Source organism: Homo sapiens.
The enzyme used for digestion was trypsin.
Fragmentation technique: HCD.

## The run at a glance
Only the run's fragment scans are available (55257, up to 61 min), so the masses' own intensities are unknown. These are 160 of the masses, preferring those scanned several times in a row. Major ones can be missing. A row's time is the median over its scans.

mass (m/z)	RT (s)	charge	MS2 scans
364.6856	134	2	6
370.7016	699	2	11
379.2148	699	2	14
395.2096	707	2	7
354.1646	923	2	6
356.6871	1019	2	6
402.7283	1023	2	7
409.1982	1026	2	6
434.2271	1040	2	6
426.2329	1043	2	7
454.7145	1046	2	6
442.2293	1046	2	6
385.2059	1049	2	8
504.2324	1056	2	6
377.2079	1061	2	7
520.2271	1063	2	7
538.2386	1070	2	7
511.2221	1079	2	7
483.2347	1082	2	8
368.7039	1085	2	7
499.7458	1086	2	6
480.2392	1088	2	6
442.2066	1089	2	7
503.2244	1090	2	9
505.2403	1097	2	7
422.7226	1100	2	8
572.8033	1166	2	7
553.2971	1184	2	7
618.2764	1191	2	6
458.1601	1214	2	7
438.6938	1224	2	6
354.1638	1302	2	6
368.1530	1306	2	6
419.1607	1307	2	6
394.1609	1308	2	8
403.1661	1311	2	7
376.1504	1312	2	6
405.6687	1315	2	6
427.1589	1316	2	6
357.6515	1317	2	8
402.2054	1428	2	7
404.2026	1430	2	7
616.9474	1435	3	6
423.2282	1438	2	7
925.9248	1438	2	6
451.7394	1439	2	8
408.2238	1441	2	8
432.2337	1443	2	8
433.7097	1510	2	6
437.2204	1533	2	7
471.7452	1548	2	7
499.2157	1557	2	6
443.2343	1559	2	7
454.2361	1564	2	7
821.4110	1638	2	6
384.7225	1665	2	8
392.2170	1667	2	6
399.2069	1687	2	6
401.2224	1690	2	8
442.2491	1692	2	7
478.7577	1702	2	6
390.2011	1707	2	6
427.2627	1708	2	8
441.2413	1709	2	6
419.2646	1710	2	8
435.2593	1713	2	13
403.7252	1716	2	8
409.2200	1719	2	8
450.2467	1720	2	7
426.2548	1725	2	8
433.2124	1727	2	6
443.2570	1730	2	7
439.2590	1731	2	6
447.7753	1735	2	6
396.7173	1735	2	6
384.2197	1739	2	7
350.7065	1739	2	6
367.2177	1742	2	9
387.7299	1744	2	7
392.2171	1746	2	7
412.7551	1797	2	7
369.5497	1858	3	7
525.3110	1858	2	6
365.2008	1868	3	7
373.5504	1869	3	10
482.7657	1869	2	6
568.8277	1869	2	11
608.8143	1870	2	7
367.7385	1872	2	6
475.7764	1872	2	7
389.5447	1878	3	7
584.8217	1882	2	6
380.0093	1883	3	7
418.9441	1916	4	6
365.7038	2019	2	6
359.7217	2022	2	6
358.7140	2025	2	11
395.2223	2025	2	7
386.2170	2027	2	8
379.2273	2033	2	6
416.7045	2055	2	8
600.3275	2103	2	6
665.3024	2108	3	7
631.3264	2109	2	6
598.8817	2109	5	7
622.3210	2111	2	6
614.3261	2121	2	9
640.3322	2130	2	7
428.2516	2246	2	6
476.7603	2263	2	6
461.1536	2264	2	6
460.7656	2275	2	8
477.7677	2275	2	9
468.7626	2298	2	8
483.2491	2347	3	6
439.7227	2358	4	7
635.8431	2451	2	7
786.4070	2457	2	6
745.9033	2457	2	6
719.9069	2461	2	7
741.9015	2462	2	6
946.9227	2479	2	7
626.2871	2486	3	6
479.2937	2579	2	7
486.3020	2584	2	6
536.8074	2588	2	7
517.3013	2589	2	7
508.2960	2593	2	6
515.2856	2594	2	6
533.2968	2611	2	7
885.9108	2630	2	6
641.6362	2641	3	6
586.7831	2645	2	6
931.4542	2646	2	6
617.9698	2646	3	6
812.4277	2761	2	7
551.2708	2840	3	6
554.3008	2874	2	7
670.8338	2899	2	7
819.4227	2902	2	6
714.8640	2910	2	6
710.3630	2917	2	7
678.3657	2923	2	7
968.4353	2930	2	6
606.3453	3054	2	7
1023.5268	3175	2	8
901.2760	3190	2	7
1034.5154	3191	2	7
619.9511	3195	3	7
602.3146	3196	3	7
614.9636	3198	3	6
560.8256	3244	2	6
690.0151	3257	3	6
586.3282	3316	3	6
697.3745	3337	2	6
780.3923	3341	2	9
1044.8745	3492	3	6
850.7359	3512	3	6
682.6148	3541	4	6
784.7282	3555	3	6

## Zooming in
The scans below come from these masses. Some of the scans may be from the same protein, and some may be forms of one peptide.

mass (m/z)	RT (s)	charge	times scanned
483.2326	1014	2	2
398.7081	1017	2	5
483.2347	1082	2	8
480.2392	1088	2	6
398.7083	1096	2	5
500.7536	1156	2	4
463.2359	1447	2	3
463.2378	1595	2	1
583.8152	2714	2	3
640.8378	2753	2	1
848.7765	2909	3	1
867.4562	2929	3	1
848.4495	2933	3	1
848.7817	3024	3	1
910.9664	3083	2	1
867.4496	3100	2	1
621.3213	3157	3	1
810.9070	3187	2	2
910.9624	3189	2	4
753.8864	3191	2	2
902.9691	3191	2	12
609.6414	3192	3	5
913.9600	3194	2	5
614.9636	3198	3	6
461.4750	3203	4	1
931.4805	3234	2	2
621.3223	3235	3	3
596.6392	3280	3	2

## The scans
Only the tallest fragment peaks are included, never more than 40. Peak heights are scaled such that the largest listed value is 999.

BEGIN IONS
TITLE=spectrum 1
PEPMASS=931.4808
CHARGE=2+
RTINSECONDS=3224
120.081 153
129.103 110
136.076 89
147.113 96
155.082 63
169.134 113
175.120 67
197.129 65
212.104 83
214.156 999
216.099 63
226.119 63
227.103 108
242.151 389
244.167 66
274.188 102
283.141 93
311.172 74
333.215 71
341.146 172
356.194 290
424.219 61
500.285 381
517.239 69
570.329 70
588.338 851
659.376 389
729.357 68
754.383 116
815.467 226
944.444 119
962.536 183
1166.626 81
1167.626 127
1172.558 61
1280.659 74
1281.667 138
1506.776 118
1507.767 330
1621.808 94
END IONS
Marked peaks: 147.113 is y1, 333.215 is y3, 588.338 is y6, 659.376 is y7, 815.467 is y9, 962.536 is y10, 1166.626 is y12, 1280.659 is y13, 1506.776 is y15, 242.151 is b2, 356.194 is b3, 129.103 is y1-H2O, 570.329 is y6-H2O, 214.156 is a2, 155.082 is PG internal, 212.104 is NP internal, 226.119 is APG internal, 227.103 is PE internal, 341.146 is NPE internal, 120.081 is immonium F
Top candidate: (cam)-AINPENGFFGVAPGTSVK
Reliability: likely
From: Phosphoenolpyruvate carboxykinase, cytosolic [GTP] (PCK1, P35558), if the peptide is right

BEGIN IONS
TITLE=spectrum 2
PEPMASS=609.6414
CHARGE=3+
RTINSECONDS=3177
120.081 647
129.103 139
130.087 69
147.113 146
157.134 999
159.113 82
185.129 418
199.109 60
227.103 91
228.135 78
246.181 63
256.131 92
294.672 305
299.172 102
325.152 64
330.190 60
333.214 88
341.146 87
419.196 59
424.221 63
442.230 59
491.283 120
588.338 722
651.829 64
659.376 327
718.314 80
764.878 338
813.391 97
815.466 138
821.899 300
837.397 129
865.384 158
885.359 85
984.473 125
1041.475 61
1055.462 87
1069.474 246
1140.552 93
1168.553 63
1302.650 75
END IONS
Marked peaks: no assignments
Top candidate: not identified

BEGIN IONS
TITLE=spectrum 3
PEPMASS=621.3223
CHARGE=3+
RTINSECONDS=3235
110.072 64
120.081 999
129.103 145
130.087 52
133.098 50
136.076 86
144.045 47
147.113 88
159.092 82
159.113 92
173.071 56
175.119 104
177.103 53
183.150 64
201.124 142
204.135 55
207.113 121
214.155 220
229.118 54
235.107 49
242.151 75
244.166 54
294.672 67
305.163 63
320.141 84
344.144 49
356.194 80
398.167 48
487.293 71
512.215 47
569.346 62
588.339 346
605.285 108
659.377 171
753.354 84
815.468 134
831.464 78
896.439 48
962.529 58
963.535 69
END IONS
Marked peaks: 147.113 is y1, 588.339 is y6, 294.672 is y6^2, 659.377 is y7, 815.468 is y9, 962.529 is y10, 242.151 is b2, 356.194 is b3, 753.354 is b7, 129.103 is y1-H2O, 130.087 is y1-NH3, 214.155 is a2, 398.167 is PENG internal, 120.081 is immonium F, 963.535 is y10 iso1
Top candidate: (cam)-AINPENGFFGVAPGTSVK
Reliability: possible
From: Phosphoenolpyruvate carboxykinase, cytosolic [GTP] (PCK1, P35558), if the peptide is right

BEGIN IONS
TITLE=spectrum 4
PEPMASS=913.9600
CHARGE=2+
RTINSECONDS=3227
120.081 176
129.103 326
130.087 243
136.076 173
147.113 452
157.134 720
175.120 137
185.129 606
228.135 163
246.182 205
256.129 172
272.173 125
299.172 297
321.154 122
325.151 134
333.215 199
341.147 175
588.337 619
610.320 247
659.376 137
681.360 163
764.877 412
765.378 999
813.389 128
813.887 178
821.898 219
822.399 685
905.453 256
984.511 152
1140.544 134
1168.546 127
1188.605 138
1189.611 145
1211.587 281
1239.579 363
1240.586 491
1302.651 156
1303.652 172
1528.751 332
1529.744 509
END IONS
Marked peaks: no assignments
Top candidate: unidentified

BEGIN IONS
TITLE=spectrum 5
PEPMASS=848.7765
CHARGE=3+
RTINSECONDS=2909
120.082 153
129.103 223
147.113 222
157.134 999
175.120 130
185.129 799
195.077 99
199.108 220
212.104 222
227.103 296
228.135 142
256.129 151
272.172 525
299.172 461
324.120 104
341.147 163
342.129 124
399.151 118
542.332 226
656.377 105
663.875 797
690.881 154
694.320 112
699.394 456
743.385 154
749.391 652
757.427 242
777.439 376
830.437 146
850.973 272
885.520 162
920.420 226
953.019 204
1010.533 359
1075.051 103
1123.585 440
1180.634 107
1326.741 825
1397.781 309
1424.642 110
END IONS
Marked peaks: 147.113 is y1, 542.332 is y5, 656.377 is y6, 757.427 is y7, 885.520 is y8, 1326.741 is y13, 663.875 is y13^2, 1397.781 is y14, 699.394 is y14^2, 777.439 is y16^2, 850.973 is y17^2, 953.019 is y19^2, 1010.533 is y20^2, 1075.051 is y21^2, 1123.585 is y22^2, 749.391 is y22^3, 185.129 is b2, 299.172 is b3, 129.103 is y1-H2O, 690.881 is y14-NH3^2, 157.134 is a2, 199.108 is PE-CO internal, 212.104 is NP internal, 227.103 is PE internal, 228.135 is IN internal, 256.129 is PGT internal, 324.120 is PEN(deam)-H2O internal, 341.147 is NPE internal, 342.129 is PEN(deam) internal, 399.151 is PEN(deam)G internal, 120.082 is immonium F
Top candidate: AINPEN(deam)GFFGVAPGTSVKTNPNAIK
Reliability: confident
From: Phosphoenolpyruvate carboxykinase, cytosolic [GTP] (PCK1, P35558)

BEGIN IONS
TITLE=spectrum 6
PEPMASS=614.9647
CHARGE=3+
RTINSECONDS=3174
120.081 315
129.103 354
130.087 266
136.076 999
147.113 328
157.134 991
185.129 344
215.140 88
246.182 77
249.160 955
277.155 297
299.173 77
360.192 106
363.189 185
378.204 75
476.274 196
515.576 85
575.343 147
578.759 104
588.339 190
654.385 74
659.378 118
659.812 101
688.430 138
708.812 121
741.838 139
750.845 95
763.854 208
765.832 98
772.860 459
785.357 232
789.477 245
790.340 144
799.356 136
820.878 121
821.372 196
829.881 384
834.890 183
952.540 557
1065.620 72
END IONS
Marked peaks: 147.113 is y1, 246.182 is y2, 588.339 is y6, 659.378 is y7, 772.860 is y15^2, 515.576 is y15^3, 829.881 is y16^2, 185.129 is b2, 299.173 is b3, 129.103 is y1-H2O, 130.087 is y1-NH3, 763.854 is y15-H2O^2, 820.878 is y16-H2O^2, 821.372 is y16-NH3^2, 157.134 is a2, 120.081 is immonium F
Top candidate: AINPENGFFGVAPGTSVK, carrying a calcium ion in place of two protons (+37.947 Da) at an undetermined site
Reliability: possible
From: Phosphoenolpyruvate carboxykinase, cytosolic [GTP] (PCK1, P35558), if the peptide is right

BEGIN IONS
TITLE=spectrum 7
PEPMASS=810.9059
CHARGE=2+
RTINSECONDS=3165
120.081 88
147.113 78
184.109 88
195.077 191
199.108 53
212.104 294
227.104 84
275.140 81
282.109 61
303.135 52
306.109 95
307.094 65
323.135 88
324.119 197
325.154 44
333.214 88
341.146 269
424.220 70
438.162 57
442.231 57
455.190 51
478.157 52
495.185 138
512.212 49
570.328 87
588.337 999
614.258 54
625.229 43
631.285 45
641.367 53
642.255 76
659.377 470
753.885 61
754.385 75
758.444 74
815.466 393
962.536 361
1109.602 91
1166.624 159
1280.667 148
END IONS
Marked peaks: 147.113 is y1, 333.214 is y3, 588.337 is y6, 659.377 is y7, 758.444 is y8, 815.466 is y9, 962.536 is y10, 1109.602 is y11, 1166.624 is y12, 1280.667 is y13, 753.885 is y15^2, 212.104 is b2, 341.146 is b3, 455.190 is b4, 512.212 is b5, 570.328 is y6-H2O, 641.367 is y7-H2O, 195.077 is b2-NH3, 323.135 is b3-H2O, 324.119 is b3-NH3, 438.162 is b4-NH3, 495.185 is b5-NH3, 642.255 is b6-NH3, 184.109 is a2, 199.108 is PE-CO internal, 227.104 is PE internal, 442.231 is PGTSV internal, 120.081 is immonium F, 754.385 is y15^2 iso1
Top candidate: NPENGFFGVAPGTSVK
Reliability: confident
From: Phosphoenolpyruvate carboxykinase, cytosolic [GTP] (PCK1, P35558)

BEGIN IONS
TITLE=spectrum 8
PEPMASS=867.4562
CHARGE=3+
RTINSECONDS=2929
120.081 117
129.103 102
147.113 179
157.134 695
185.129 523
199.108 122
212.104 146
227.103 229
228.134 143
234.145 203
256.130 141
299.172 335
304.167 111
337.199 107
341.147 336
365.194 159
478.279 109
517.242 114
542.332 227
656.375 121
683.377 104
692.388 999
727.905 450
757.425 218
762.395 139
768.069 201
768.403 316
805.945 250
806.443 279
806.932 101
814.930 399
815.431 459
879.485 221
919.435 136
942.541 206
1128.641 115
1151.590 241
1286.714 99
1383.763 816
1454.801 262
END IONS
Compared with scan 5, the neutral mass is about 56.04 Da heavier. The peaks in common include that scan's b2, b3, y1, y5, y6 and y7. Moved by the same mass, divided by the ion's charge: scan 5's y22^2 to 1151.590, y22^3 to 768.069.
Marked peaks: 147.113 is y1, 542.332 is y5, 656.375 is y6, 757.425 is y7, 942.541 is y8, 1128.641 is y10, 1286.714 is y12, 1383.763 is y13, 692.388 is y13^2, 1454.801 is y14, 727.905 is y14^2, 805.945 is y16^2, 879.485 is y17^2, 1151.590 is y22^2, 768.069 is y22^3, 185.129 is b2, 299.172 is b3, 129.103 is y1-H2O, 683.377 is y13-H2O^2, 157.134 is a2, 199.108 is PE-CO internal, 212.104 is NP internal, 227.103 is PE internal, 228.134 is IN internal, 256.130 is PGT internal, 304.167 is FGV internal, 341.147 is NPE internal, 120.081 is immonium F, 768.403 is y22^3 iso1, 806.443 is y16^2 iso1
Top candidate: AINPENGFFGVAPGTSVK(cam)TNPNAIK
Reliability: probable
From: Phosphoenolpyruvate carboxykinase, cytosolic [GTP] (PCK1, P35558)

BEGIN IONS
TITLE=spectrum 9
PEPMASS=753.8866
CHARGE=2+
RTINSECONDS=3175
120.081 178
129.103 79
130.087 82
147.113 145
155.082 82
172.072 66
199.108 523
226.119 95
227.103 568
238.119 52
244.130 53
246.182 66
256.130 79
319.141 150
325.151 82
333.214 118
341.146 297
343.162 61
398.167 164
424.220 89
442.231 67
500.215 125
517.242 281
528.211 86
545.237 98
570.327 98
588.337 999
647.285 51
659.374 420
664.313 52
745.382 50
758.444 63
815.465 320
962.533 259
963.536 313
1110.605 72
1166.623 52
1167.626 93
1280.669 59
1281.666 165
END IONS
Against scan 7, the neutral mass is about 114.04 Da lighter. Recurring here: scan 7's y3, y6, y7, y8, y9, y10, y12 and y13. Shifted by that mass: scan 7's b3 to 227.103 (b2 here), b4 to 341.146 (b3 here), b5 to 398.167 (b4 here).
Marked peaks: 147.113 is y1, 246.182 is y2, 333.214 is y3, 588.337 is y6, 659.374 is y7, 758.444 is y8, 815.465 is y9, 962.533 is y10, 1166.623 is y12, 1280.669 is y13, 227.103 is b2, 341.146 is b3, 398.167 is b4, 545.237 is b5, 129.103 is y1-H2O, 130.087 is y1-NH3, 570.327 is y6-H2O, 528.211 is b5-NH3, 199.108 is a2, 517.242 is a5, 155.082 is PG internal, 172.072 is NG internal, 226.119 is APG internal, 238.119 is PGT-H2O internal, 256.130 is PGT internal, 319.141 is NGF internal, 343.162 is PGTS internal, 442.231 is PGTSV internal, 120.081 is immonium F, 963.536 is y10 iso1
Top candidate: PENGFFGVAPGTSVK
Reliability: confident
From: Phosphoenolpyruvate carboxykinase, cytosolic [GTP] (PCK1, P35558)

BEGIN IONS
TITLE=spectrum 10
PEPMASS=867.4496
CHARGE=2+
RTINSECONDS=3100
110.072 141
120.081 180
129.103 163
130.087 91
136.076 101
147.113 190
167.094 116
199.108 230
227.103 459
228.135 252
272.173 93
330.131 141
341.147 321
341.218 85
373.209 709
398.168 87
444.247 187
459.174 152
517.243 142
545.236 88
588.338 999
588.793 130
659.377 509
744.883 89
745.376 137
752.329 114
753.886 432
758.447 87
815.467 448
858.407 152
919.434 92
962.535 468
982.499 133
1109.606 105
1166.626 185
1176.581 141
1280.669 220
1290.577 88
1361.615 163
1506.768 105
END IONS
Relative to scan 7, this peptide measures about 113.09 Da heavier. Shared peaks include scan 7's y7, y8, y9, y10, y11, y12, y13 and y15^2.
Marked peaks: 147.113 is y1, 588.338 is y6, 659.377 is y7, 758.447 is y8, 815.467 is y9, 962.535 is y10, 1109.606 is y11, 1166.626 is y12, 1280.669 is y13, 1506.768 is y15, 753.886 is y15^2, 228.135 is b2, 919.434 is b8, 129.103 is y1-H2O, 130.087 is y1-NH3, 744.883 is y15-H2O^2, 745.376 is y15-NH3^2, 199.108 is PE-CO internal, 227.103 is PE internal, 341.147 is NPE internal, 398.168 is PENG internal, 545.236 is PENGF internal, 120.081 is immonium F
Top candidate: INPENGFFGVAPGTSVK
Reliability: confident
From: Phosphoenolpyruvate carboxykinase, cytosolic [GTP] (PCK1, P35558)

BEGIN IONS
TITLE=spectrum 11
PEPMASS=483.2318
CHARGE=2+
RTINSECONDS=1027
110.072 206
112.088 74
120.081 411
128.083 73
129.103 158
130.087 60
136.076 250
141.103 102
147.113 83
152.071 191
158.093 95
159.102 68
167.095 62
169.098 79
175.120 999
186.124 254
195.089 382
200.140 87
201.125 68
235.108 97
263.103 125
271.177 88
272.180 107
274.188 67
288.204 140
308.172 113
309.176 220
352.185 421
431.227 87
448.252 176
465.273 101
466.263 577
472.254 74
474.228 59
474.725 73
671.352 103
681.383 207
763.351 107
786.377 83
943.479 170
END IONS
Marked peaks: 175.120 is y1, 288.204 is y2, 681.383 is y6, 158.093 is y1-NH3, 271.177 is y2-NH3, 474.228 is precursor-H2O^2, 474.725 is precursor-NH3^2, 308.172 is GHL internal, 110.072 is immonium H, 112.088 is immonium R-NH3, 120.081 is immonium F
Top candidate: FDAQGHLR, carrying a sodium ion in place of a proton (+21.982 Da) at an undetermined site
Reliability: unlikely
From: Phosphoenolpyruvate carboxykinase, cytosolic [GTP] (PCK1, P35558), if the peptide is right

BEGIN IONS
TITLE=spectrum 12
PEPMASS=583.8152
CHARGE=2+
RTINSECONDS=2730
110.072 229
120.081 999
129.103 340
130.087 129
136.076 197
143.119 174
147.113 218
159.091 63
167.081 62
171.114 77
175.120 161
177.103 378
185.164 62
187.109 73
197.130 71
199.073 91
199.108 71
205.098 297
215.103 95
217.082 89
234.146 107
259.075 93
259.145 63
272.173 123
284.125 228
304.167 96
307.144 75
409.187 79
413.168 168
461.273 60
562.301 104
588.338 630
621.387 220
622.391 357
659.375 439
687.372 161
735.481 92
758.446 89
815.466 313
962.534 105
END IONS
Against scan 9, this peptide measures about 340.14 Da lighter. Shared peaks include scan 9's y1, y6, y7, y8, y9 and y10. Shifted by that mass: scan 9's b5 to 205.098 (b2 here).
Marked peaks: 147.113 is y1, 588.338 is y6, 659.375 is y7, 758.446 is y8, 815.466 is y9, 962.534 is y10, 205.098 is b2, 409.187 is b4, 129.103 is y1-H2O, 130.087 is y1-NH3, 177.103 is a2, 143.119 is VA-CO internal, 171.114 is VA internal, 187.109 is SV internal, 304.167 is FGV internal, 120.081 is immonium F
Top candidate: GFFGVAPGTSVK
Reliability: confident
From: Phosphoenolpyruvate carboxykinase, cytosolic [GTP] (PCK1, P35558)

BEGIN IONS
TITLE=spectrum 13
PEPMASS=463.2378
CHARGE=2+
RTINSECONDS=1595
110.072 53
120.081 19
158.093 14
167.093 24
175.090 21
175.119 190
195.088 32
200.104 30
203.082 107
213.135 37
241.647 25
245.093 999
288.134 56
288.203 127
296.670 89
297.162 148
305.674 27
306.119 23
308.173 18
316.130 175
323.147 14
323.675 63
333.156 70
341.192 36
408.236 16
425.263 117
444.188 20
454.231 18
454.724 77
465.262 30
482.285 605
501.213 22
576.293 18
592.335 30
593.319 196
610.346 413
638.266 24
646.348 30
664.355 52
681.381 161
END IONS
Marked peaks: 175.119 is y1, 288.203 is y2, 425.263 is y3, 482.285 is y4, 241.647 is y4^2, 610.346 is y5, 305.674 is y5^2, 681.381 is y6, 341.192 is y6^2, 245.093 is b2, 316.130 is b3, 444.188 is b4, 501.213 is b5, 638.266 is b6, 158.093 is y1-NH3, 408.236 is y3-NH3, 465.262 is y4-NH3, 593.319 is y5-NH3, 297.162 is y5-NH3^2, 664.355 is y6-NH3, 288.134 is a3, 454.231 is precursor-H2O^2, 454.724 is precursor-NH3^2, 167.093 is GH-CO internal, 195.088 is GH internal, 200.104 is AQ internal, 308.173 is GHL internal, 323.147 is QGH internal, 110.072 is immonium H, 120.081 is immonium F
Top candidate: FD(-h2o)AQGHLR
Reliability: probable
From: Phosphoenolpyruvate carboxykinase, cytosolic [GTP] (PCK1, P35558)

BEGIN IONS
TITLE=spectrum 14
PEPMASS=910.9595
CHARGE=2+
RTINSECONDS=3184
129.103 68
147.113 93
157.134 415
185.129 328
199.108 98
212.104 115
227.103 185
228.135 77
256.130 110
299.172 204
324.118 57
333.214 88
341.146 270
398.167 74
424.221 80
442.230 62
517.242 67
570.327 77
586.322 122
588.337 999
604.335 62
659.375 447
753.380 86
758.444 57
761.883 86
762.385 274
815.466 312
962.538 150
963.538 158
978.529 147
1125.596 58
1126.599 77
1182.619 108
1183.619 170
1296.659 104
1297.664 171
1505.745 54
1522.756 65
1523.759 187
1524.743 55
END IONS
Marked peaks: no assignments
Top candidate: no reliable match

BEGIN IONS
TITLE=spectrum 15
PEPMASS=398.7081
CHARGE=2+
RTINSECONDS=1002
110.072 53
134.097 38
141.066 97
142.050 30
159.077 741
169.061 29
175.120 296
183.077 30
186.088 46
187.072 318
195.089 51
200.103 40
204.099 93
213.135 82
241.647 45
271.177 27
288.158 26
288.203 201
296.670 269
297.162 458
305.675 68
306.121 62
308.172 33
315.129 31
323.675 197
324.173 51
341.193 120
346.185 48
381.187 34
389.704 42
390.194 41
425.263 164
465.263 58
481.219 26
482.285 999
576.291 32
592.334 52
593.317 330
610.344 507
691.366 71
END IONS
Against scan 13, the neutral mass is about 129.06 Da lighter. The peaks in common include scan 13's y1, y2, y3, y4, y4^2, y5, y5^2 and y6^2. Shifted by that mass: that scan's b3 to 187.072 (b2 here), b4 to 315.129 (b3 here).
Marked peaks: 175.120 is y1, 288.203 is y2, 425.263 is y3, 482.285 is y4, 241.647 is y4^2, 610.344 is y5, 305.675 is y5^2, 341.193 is y6^2, 187.072 is b2, 315.129 is b3, 271.177 is y2-NH3, 593.317 is y5-NH3, 297.162 is y5-NH3^2, 169.061 is b2-H2O, 159.077 is a2, 389.704 is precursor-H2O^2, 390.194 is precursor-NH3^2, 186.088 is QG internal, 195.089 is GH internal, 200.103 is AQ internal, 308.172 is GHL internal, 110.072 is immonium H
Top candidate: DAQGHLR
Reliability: confident
From: Phosphoenolpyruvate carboxykinase, cytosolic [GTP] (PCK1, P35558)

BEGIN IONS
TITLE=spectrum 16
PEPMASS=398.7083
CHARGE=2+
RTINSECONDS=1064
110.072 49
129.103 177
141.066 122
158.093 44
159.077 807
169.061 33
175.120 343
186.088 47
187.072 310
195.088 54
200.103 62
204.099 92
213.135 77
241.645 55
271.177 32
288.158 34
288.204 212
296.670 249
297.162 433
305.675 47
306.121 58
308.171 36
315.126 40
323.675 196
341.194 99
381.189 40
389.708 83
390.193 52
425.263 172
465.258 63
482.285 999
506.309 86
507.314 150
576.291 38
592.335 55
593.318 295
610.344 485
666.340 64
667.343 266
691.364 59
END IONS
The same precursor as scan 15. Shared peaks include that scan's y1, y2, y3, y4, y4^2, y5, y5^2 and y6^2.
Marked peaks: 175.120 is y1, 288.204 is y2, 425.263 is y3, 482.285 is y4, 241.645 is y4^2, 610.344 is y5, 305.675 is y5^2, 341.194 is y6^2, 187.072 is b2, 158.093 is y1-NH3, 271.177 is y2-NH3, 465.258 is y4-NH3, 593.318 is y5-NH3, 297.162 is y5-NH3^2, 169.061 is b2-H2O, 159.077 is a2, 390.193 is precursor-NH3^2, 186.088 is QG internal, 195.088 is GH internal, 200.103 is AQ internal, 308.171 is GHL internal, 110.072 is immonium H
Top candidate: DAQGHLR
Reliability: confident
From: Phosphoenolpyruvate carboxykinase, cytosolic [GTP] (PCK1, P35558)

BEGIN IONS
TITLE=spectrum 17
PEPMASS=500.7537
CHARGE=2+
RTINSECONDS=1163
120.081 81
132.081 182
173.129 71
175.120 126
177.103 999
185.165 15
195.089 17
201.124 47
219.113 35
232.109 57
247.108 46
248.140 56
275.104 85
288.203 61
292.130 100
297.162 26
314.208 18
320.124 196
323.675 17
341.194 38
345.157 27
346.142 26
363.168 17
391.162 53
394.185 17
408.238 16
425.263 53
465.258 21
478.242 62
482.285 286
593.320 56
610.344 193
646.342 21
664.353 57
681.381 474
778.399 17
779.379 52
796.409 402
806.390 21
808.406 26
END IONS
Against scan 13, the neutral mass is about 75.03 Da heavier. Recurring here: that scan's y1, y2, y3, y4, y5, y6 and y6^2. Moved by the same mass: scan 13's b2 to 320.124, b3 to 391.162.
Marked peaks: 175.120 is y1, 288.203 is y2, 425.263 is y3, 482.285 is y4, 610.344 is y5, 681.381 is y6, 341.194 is y6^2, 796.409 is y7, 320.124 is b2, 391.162 is b3, 408.238 is y3-NH3, 465.258 is y4-NH3, 593.320 is y5-NH3, 297.162 is y5-NH3^2, 664.353 is y6-NH3, 778.399 is y7-H2O, 779.379 is y7-NH3, 177.103 is a1, 292.130 is a2, 363.168 is a3, 195.089 is GH internal, 394.185 is AQGH internal, 120.081 is immonium F
Top candidate: (cam)-FDAQGHLR
Reliability: probable
From: Phosphoenolpyruvate carboxykinase, cytosolic [GTP] (PCK1, P35558)

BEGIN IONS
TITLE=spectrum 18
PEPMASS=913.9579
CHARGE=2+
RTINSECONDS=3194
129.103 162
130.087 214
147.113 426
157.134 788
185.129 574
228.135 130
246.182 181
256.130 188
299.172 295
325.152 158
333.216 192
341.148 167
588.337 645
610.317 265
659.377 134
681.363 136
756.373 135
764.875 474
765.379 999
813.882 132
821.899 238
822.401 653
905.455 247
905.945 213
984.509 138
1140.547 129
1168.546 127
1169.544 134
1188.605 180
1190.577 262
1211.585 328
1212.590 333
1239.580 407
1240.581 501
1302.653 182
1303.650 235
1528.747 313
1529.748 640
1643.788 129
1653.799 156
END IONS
Marked peaks: no assignments
Top candidate: not identified

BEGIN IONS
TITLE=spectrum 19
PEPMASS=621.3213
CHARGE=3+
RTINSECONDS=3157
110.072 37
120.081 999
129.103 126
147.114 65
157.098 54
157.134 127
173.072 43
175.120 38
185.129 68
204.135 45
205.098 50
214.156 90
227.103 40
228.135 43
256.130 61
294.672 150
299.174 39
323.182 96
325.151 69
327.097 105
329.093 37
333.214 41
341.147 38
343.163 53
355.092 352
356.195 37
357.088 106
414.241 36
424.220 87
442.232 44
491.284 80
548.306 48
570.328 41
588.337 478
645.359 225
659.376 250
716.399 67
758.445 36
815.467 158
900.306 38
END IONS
Marked peaks: 147.114 is y1, 333.214 is y3, 491.284 is y5, 588.337 is y6, 294.672 is y6^2, 659.376 is y7, 758.445 is y8, 815.467 is y9, 185.129 is b2, 299.174 is b3, 129.103 is y1-H2O, 570.328 is y6-H2O, 157.134 is a2, 157.098 is GV internal, 205.098 is GF internal, 228.135 is IN internal, 256.130 is PGT internal, 343.163 is PGTS internal, 442.232 is PGTSV internal, 120.081 is immonium F
Top candidate: AINPE(cam)NGFFGVAPGTSVK
Reliability: possible
Close rivals: (cam)-AINPENGFFGVAPGTSVK (unlikely)
From: Phosphoenolpyruvate carboxykinase, cytosolic [GTP] (PCK1, P35558), if the peptide is right

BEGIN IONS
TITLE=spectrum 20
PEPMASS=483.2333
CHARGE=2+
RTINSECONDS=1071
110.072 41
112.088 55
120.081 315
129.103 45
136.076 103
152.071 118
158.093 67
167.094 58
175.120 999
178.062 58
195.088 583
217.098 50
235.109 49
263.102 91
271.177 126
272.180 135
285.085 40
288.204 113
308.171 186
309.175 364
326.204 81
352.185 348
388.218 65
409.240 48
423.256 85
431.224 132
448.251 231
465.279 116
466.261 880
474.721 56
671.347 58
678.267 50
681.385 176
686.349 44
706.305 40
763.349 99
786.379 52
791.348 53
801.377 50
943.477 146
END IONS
Marked peaks: 175.120 is y1, 288.204 is y2, 681.385 is y6, 285.085 is b2, 678.267 is b6, 791.348 is b7, 158.093 is y1-NH3, 271.177 is y2-NH3, 763.349 is a7, 474.721 is precursor-NH3^2, 308.171 is GHL internal, 110.072 is immonium H, 112.088 is immonium R-NH3, 120.081 is immonium F
Top candidate: FDAQGHLR and a sodium ion in place of a proton (+21.982 Da), position not fixed by the fragments
Reliability: unlikely
From: Phosphoenolpyruvate carboxykinase, cytosolic [GTP] (PCK1, P35558), if the peptide is right

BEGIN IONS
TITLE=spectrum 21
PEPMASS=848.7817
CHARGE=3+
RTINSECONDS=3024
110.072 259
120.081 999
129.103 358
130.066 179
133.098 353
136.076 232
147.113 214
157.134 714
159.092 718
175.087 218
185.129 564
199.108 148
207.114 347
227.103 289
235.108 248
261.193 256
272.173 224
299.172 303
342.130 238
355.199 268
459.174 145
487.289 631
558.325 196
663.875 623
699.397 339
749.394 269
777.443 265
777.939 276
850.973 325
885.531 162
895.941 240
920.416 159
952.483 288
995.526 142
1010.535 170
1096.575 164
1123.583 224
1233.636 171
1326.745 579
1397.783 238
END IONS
Same precursor as scan 5, but 2 min later. Recurring here: that scan's y13^2, y14, y14^2, y16^2, y17^2, y20^2, y22^2 and y22^3.
Marked peaks: 147.113 is y1, 885.531 is y8, 1326.745 is y13, 663.875 is y13^2, 1397.783 is y14, 699.397 is y14^2, 777.443 is y16^2, 850.973 is y17^2, 1010.535 is y20^2, 1123.583 is y22^2, 749.394 is y22^3, 185.129 is b2, 299.172 is b3, 129.103 is y1-H2O, 157.134 is a2, 199.108 is PE-CO internal, 227.103 is PE internal, 342.130 is PEN(deam) internal, 120.081 is immonium F, 777.939 is y16^2 iso1
Top candidate: AINPEN(deam)GFFGVAPGTSVKTNPNAIK
Reliability: probable
From: Phosphoenolpyruvate carboxykinase, cytosolic [GTP] (PCK1, P35558)

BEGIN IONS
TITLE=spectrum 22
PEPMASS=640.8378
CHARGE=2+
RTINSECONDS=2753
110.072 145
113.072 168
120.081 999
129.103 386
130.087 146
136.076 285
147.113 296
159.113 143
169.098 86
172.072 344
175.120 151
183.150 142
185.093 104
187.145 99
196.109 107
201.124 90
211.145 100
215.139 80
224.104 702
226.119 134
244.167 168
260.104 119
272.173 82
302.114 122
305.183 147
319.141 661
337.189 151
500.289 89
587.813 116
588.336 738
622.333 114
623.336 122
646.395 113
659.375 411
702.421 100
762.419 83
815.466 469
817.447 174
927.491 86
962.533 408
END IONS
Compared with scan 12, the neutral mass is about 114.05 Da heavier. The peaks in common include scan 12's y1, y6, y7, y9 and y10. Shifted by that mass: scan 12's b2 to 319.141 (b3 here).
Marked peaks: 147.113 is y1, 588.336 is y6, 659.375 is y7, 815.466 is y9, 962.533 is y10, 172.072 is b2, 319.141 is b3, 129.103 is y1-H2O, 130.087 is y1-NH3, 302.114 is b3-NH3, 169.098 is AP internal, 226.119 is APG internal, 120.081 is immonium F
Top candidate: NGFFGVAPGTSVK
Reliability: confident
From: Phosphoenolpyruvate carboxykinase, cytosolic [GTP] (PCK1, P35558)

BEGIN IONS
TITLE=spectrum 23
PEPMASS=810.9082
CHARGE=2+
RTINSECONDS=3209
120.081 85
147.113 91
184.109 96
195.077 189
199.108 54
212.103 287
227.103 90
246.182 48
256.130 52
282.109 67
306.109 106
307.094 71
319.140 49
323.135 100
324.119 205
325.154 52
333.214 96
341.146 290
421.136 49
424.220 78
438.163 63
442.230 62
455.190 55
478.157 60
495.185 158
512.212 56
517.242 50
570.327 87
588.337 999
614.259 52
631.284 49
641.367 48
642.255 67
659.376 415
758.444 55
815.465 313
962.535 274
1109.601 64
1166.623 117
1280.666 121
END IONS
The same precursor as scan 7. Recurring here: that scan's y6, y7, y8, y9, y10, y11, y12 and y13.
Marked peaks: 147.113 is y1, 246.182 is y2, 333.214 is y3, 588.337 is y6, 659.376 is y7, 758.444 is y8, 815.465 is y9, 962.535 is y10, 1109.601 is y11, 1166.623 is y12, 1280.666 is y13, 212.103 is b2, 341.146 is b3, 455.190 is b4, 512.212 is b5, 570.327 is y6-H2O, 641.367 is y7-H2O, 195.077 is b2-NH3, 323.135 is b3-H2O, 324.119 is b3-NH3, 438.163 is b4-NH3, 495.185 is b5-NH3, 642.255 is b6-NH3, 184.109 is a2, 199.108 is PE-CO internal, 227.103 is PE internal, 256.130 is PGT internal, 319.140 is NGF internal, 442.230 is PGTSV internal, 120.081 is immonium F
Top candidate: NPENGFFGVAPGTSVK
Reliability: confident
From: Phosphoenolpyruvate carboxykinase, cytosolic [GTP] (PCK1, P35558)

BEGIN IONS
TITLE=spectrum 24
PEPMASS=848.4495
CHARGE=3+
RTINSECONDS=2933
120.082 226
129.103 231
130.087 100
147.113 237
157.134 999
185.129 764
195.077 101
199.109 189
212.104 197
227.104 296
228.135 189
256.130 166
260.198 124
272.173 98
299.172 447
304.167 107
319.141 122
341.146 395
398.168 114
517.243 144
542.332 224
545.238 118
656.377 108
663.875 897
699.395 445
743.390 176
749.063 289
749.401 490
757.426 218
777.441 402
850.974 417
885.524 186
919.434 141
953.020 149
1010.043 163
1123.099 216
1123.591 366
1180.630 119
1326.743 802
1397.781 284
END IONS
Compared with scan 8, the neutral mass is about 57.02 Da lighter. The peaks in common include that scan's b2, b3, y1, y5, y6 and y7. Shifted by that mass, divided by the ion's charge: that scan's y8 to 885.524, y13 to 1326.743, y13^2 to 663.875, y14 to 1397.781, y14^2 to 699.395.
Marked peaks: 147.113 is y1, 260.198 is y2, 542.332 is y5, 656.377 is y6, 757.426 is y7, 885.524 is y8, 1326.743 is y13, 663.875 is y13^2, 1397.781 is y14, 699.395 is y14^2, 777.441 is y16^2, 850.974 is y17^2, 953.020 is y19^2, 1010.043 is y20^2, 1123.099 is y22^2, 749.063 is y22^3, 185.129 is b2, 299.172 is b3, 129.103 is y1-H2O, 130.087 is y1-NH3, 157.134 is a2, 199.109 is PE-CO internal, 212.104 is NP internal, 227.104 is PE internal, 228.135 is IN internal, 256.130 is PGT internal, 304.167 is FGV internal, 319.141 is NGF internal, 341.146 is NPE internal, 398.168 is PENG internal, 545.238 is PENGF internal, 120.082 is immonium F, 749.401 is y22^3 iso1, 1123.591 is y22^2 iso1
Top candidate: AINPENGFFGVAPGTSVKTNPNAIK
Reliability: confident
From: Phosphoenolpyruvate carboxykinase, cytosolic [GTP] (PCK1, P35558)

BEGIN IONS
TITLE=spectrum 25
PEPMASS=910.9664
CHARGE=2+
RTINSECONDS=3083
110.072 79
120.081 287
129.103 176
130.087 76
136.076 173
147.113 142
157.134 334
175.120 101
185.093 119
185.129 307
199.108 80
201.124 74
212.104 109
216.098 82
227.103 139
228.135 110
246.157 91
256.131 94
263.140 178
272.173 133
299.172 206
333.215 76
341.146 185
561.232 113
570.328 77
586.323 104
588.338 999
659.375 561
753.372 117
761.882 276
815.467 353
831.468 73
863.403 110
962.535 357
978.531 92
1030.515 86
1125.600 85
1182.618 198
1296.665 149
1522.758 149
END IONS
Marked peaks: no assignments
Top candidate: unassigned

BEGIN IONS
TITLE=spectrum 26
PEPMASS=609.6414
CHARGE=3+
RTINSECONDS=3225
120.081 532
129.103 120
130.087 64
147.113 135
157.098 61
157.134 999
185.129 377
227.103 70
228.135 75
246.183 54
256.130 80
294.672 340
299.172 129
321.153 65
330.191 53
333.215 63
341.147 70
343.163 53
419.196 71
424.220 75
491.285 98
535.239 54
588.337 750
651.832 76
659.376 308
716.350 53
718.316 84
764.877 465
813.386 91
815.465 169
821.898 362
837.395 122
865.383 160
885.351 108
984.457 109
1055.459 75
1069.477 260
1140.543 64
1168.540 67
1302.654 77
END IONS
Marked peaks: no assignments
Top candidate: no peptide assigned

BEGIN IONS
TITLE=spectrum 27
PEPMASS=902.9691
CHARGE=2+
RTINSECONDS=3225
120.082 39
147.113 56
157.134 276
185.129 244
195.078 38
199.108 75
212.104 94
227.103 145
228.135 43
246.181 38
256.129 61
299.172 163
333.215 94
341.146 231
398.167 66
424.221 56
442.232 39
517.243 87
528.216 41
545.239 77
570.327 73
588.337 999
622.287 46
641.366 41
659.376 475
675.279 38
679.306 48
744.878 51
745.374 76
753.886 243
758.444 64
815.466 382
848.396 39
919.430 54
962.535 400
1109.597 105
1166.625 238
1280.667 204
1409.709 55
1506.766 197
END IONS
Relative to scan 10, the neutral mass is about 71.04 Da heavier. The peaks in common include that scan's y8, y9, y10, y11, y12, y13, y15 and y15^2. Shifted by that mass: scan 10's b2 to 299.172 (b3 here).
Marked peaks: 147.113 is y1, 246.181 is y2, 333.215 is y3, 588.337 is y6, 659.376 is y7, 758.444 is y8, 815.466 is y9, 962.535 is y10, 1109.597 is y11, 1166.625 is y12, 1280.667 is y13, 1409.709 is y14, 1506.766 is y15, 753.886 is y15^2, 185.129 is b2, 299.172 is b3, 570.327 is y6-H2O, 641.366 is y7-H2O, 744.878 is y15-H2O^2, 745.374 is y15-NH3^2, 622.287 is b6-NH3, 679.306 is b7-NH3, 157.134 is a2, 199.108 is PE-CO internal, 212.104 is NP internal, 227.103 is PE internal, 228.135 is IN internal, 256.129 is PGT internal, 341.146 is NPE internal, 398.167 is PENG internal, 442.232 is PGTSV internal, 545.239 is PENGF internal, 120.082 is immonium F
Top candidate: AINPENGFFGVAPGTSVK
Reliability: confident
From: Phosphoenolpyruvate carboxykinase, cytosolic [GTP] (PCK1, P35558)

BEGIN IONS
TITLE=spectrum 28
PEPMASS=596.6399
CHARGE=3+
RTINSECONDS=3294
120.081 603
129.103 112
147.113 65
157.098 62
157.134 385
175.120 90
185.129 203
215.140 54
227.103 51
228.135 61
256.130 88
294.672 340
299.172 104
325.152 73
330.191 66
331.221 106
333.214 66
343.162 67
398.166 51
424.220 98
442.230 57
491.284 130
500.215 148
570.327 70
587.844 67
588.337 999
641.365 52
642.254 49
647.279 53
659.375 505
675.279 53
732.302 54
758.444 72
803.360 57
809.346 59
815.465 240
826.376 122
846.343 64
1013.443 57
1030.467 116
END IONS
Against scan 27, this peptide measures about 17.03 Da lighter. Shared peaks include scan 27's b2, b3, y1, y3, y6, y7, y8 and y9.
Marked peaks: 147.113 is y1, 333.214 is y3, 491.284 is y5, 588.337 is y6, 294.672 is y6^2, 659.375 is y7, 330.191 is y7^2, 758.444 is y8, 815.465 is y9, 185.129 is b2, 299.172 is b3, 826.376 is b8, 1030.467 is b10, 129.103 is y1-H2O, 570.327 is y6-H2O, 641.365 is y7-H2O, 809.346 is b8-NH3, 1013.443 is b10-NH3, 157.134 is a2, 157.098 is GV internal, 227.103 is PE internal, 228.135 is IN internal, 256.130 is PGT internal, 343.162 is PGTS internal, 442.230 is PGTSV internal, 675.279 is PEN(-nh3)GFF internal, 120.081 is immonium F
Top candidate: AINPEN(-nh3)GFFGVAPGTSVK
Reliability: likely
Close rivals: AIN(-nh3)PENGFFGVAPGTSVK (unlikely)
From: Phosphoenolpyruvate carboxykinase, cytosolic [GTP] (PCK1, P35558), if the peptide is right

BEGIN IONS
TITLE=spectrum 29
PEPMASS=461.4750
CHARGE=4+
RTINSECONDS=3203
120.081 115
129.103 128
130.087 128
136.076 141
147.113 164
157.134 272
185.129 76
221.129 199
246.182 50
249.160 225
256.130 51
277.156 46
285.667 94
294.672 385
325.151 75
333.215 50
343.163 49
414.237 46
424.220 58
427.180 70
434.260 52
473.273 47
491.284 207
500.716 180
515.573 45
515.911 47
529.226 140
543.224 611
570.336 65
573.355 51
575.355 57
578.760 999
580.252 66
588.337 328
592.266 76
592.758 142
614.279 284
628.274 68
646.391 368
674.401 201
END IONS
Marked peaks: 147.113 is y1, 246.182 is y2, 333.215 is y3, 434.260 is y4, 491.284 is y5, 588.337 is y6, 294.672 is y6^2, 185.129 is b2, 129.103 is y1-H2O, 130.087 is y1-NH3, 473.273 is y5-H2O, 285.667 is y6-H2O^2, 157.134 is a2, 256.130 is PGT internal, 343.163 is PGTS internal, 120.081 is immonium F
Top candidate: AINPENGFFGVAPGTSVK with a calcium ion in place of two protons (+37.947 Da); the site is not settled
Reliability: possible
From: Phosphoenolpyruvate carboxykinase, cytosolic [GTP] (PCK1, P35558), if the peptide is right

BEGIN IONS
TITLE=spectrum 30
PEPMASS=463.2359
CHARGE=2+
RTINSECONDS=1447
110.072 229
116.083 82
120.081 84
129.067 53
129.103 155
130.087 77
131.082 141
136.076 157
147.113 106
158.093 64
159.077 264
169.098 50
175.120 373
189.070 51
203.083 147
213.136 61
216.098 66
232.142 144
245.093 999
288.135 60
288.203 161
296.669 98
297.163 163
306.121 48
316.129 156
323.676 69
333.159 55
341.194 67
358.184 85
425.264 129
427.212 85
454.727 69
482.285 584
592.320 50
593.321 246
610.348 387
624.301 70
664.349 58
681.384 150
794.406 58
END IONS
Same precursor as scan 13, but 2 min earlier. Recurring here: that scan's b3, y1, y2, y3, y4, y5, y6 and y6^2.
Marked peaks: 175.120 is y1, 288.203 is y2, 425.264 is y3, 482.285 is y4, 610.348 is y5, 681.384 is y6, 341.194 is y6^2, 245.093 is b2, 316.129 is b3, 158.093 is y1-NH3, 593.321 is y5-NH3, 297.163 is y5-NH3^2, 664.349 is y6-NH3, 288.135 is a3, 454.727 is precursor-NH3^2, 110.072 is immonium H, 120.081 is immonium F
Top candidate: FD(-h2o)AQGHLR
Reliability: probable
From: Phosphoenolpyruvate carboxykinase, cytosolic [GTP] (PCK1, P35558)

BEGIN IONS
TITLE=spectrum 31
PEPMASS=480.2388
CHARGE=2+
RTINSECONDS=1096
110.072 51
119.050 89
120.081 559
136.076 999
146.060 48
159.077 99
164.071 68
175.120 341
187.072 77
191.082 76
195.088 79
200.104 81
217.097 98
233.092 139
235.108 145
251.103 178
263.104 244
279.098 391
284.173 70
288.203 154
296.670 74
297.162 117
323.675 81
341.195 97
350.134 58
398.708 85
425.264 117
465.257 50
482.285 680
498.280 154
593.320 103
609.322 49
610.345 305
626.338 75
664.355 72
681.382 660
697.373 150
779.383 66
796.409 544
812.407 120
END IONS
Marked peaks: no assignments
Top candidate: unidentified

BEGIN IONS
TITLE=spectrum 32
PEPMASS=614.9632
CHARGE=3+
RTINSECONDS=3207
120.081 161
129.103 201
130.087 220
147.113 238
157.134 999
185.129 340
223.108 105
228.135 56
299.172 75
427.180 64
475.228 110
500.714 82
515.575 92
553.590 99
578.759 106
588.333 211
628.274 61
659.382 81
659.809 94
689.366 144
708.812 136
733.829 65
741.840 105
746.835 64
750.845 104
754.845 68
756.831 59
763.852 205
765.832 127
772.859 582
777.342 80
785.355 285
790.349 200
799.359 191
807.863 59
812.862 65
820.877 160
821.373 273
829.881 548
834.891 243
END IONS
Marked peaks: 147.113 is y1, 588.333 is y6, 772.859 is y15^2, 515.575 is y15^3, 829.881 is y16^2, 553.590 is y16^3, 185.129 is b2, 299.172 is b3, 129.103 is y1-H2O, 130.087 is y1-NH3, 763.852 is y15-H2O^2, 820.877 is y16-H2O^2, 821.373 is y16-NH3^2, 157.134 is a2, 228.135 is IN internal, 120.081 is immonium F
Top candidate: AINPENGFFGVAPGTSVK with a calcium ion in place of two protons (+37.947 Da) (unlocalised)
Reliability: possible
From: Phosphoenolpyruvate carboxykinase, cytosolic [GTP] (PCK1, P35558), if the peptide is right

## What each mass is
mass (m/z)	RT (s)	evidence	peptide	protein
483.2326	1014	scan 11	FDAQGHLR and a sodium ion in place of a proton (+21.982 Da), position not fixed by the fragments (only a guess)	PCK1, if the peptide is right
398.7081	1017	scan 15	DAQGHLR	PCK1
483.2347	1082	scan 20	FDAQGHLR + a sodium ion in place of a proton (+21.982 Da) (site open) (only a guess)	PCK1, if the peptide is right
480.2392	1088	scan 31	unassigned	-
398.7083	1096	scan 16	DAQGHLR	PCK1
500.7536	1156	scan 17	(cam)-FDAQGHLR	PCK1
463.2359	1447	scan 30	FD(-h2o)AQGHLR	PCK1
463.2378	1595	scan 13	FD(-h2o)AQGHLR	PCK1
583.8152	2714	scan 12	GFFGVAPGTSVK	PCK1
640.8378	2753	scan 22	NGFFGVAPGTSVK	PCK1
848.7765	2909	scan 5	AINPEN(deam)GFFGVAPGTSVKTNPNAIK	PCK1
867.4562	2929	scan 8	AINPENGFFGVAPGTSVK(cam)TNPNAIK	PCK1
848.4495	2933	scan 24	AINPENGFFGVAPGTSVKTNPNAIK	PCK1
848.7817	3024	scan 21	AINPEN(deam)GFFGVAPGTSVKTNPNAIK	PCK1
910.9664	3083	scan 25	unassigned	-
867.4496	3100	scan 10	INPENGFFGVAPGTSVK	PCK1
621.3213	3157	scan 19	AINPE(cam)NGFFGVAPGTSVK (only a guess)	PCK1, if the peptide is right
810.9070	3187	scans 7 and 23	NPENGFFGVAPGTSVK	PCK1
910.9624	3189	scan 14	unassigned	-
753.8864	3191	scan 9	PENGFFGVAPGTSVK	PCK1
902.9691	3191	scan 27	AINPENGFFGVAPGTSVK	PCK1
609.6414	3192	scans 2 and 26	unassigned	-
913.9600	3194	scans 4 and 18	unassigned	-
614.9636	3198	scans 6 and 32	AINPENGFFGVAPGTSVK with a calcium ion in place of two protons (+37.947 Da) (unlocalised) (only a guess)	PCK1, if the peptide is right
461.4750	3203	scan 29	AINPENGFFGVAPGTSVK plus a calcium ion in place of two protons (+37.947 Da), site not determined (only a guess)	PCK1, if the peptide is right
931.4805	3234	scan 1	(cam)-AINPENGFFGVAPGTSVK (uncertain)	PCK1, if the peptide is right
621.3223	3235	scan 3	(cam)-AINPENGFFGVAPGTSVK (only a guess)	PCK1, if the peptide is right
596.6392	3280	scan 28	AINPEN(-nh3)GFFGVAPGTSVK (uncertain)	PCK1, if the peptide is right

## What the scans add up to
- Scans 5, 7, 8, 9, 10, 12, 13, 15, 16, 17, 21, 22, 23, 24, 27 and 30: 9 peptides of Phosphoenolpyruvate carboxykinase, cytosolic [GTP] (PCK1, P35558). These scans cover residues 317-349 of its 622 residues. Scans 1, 3, 6, 11, 19, 20, 28, 29 and 32 may belong here too.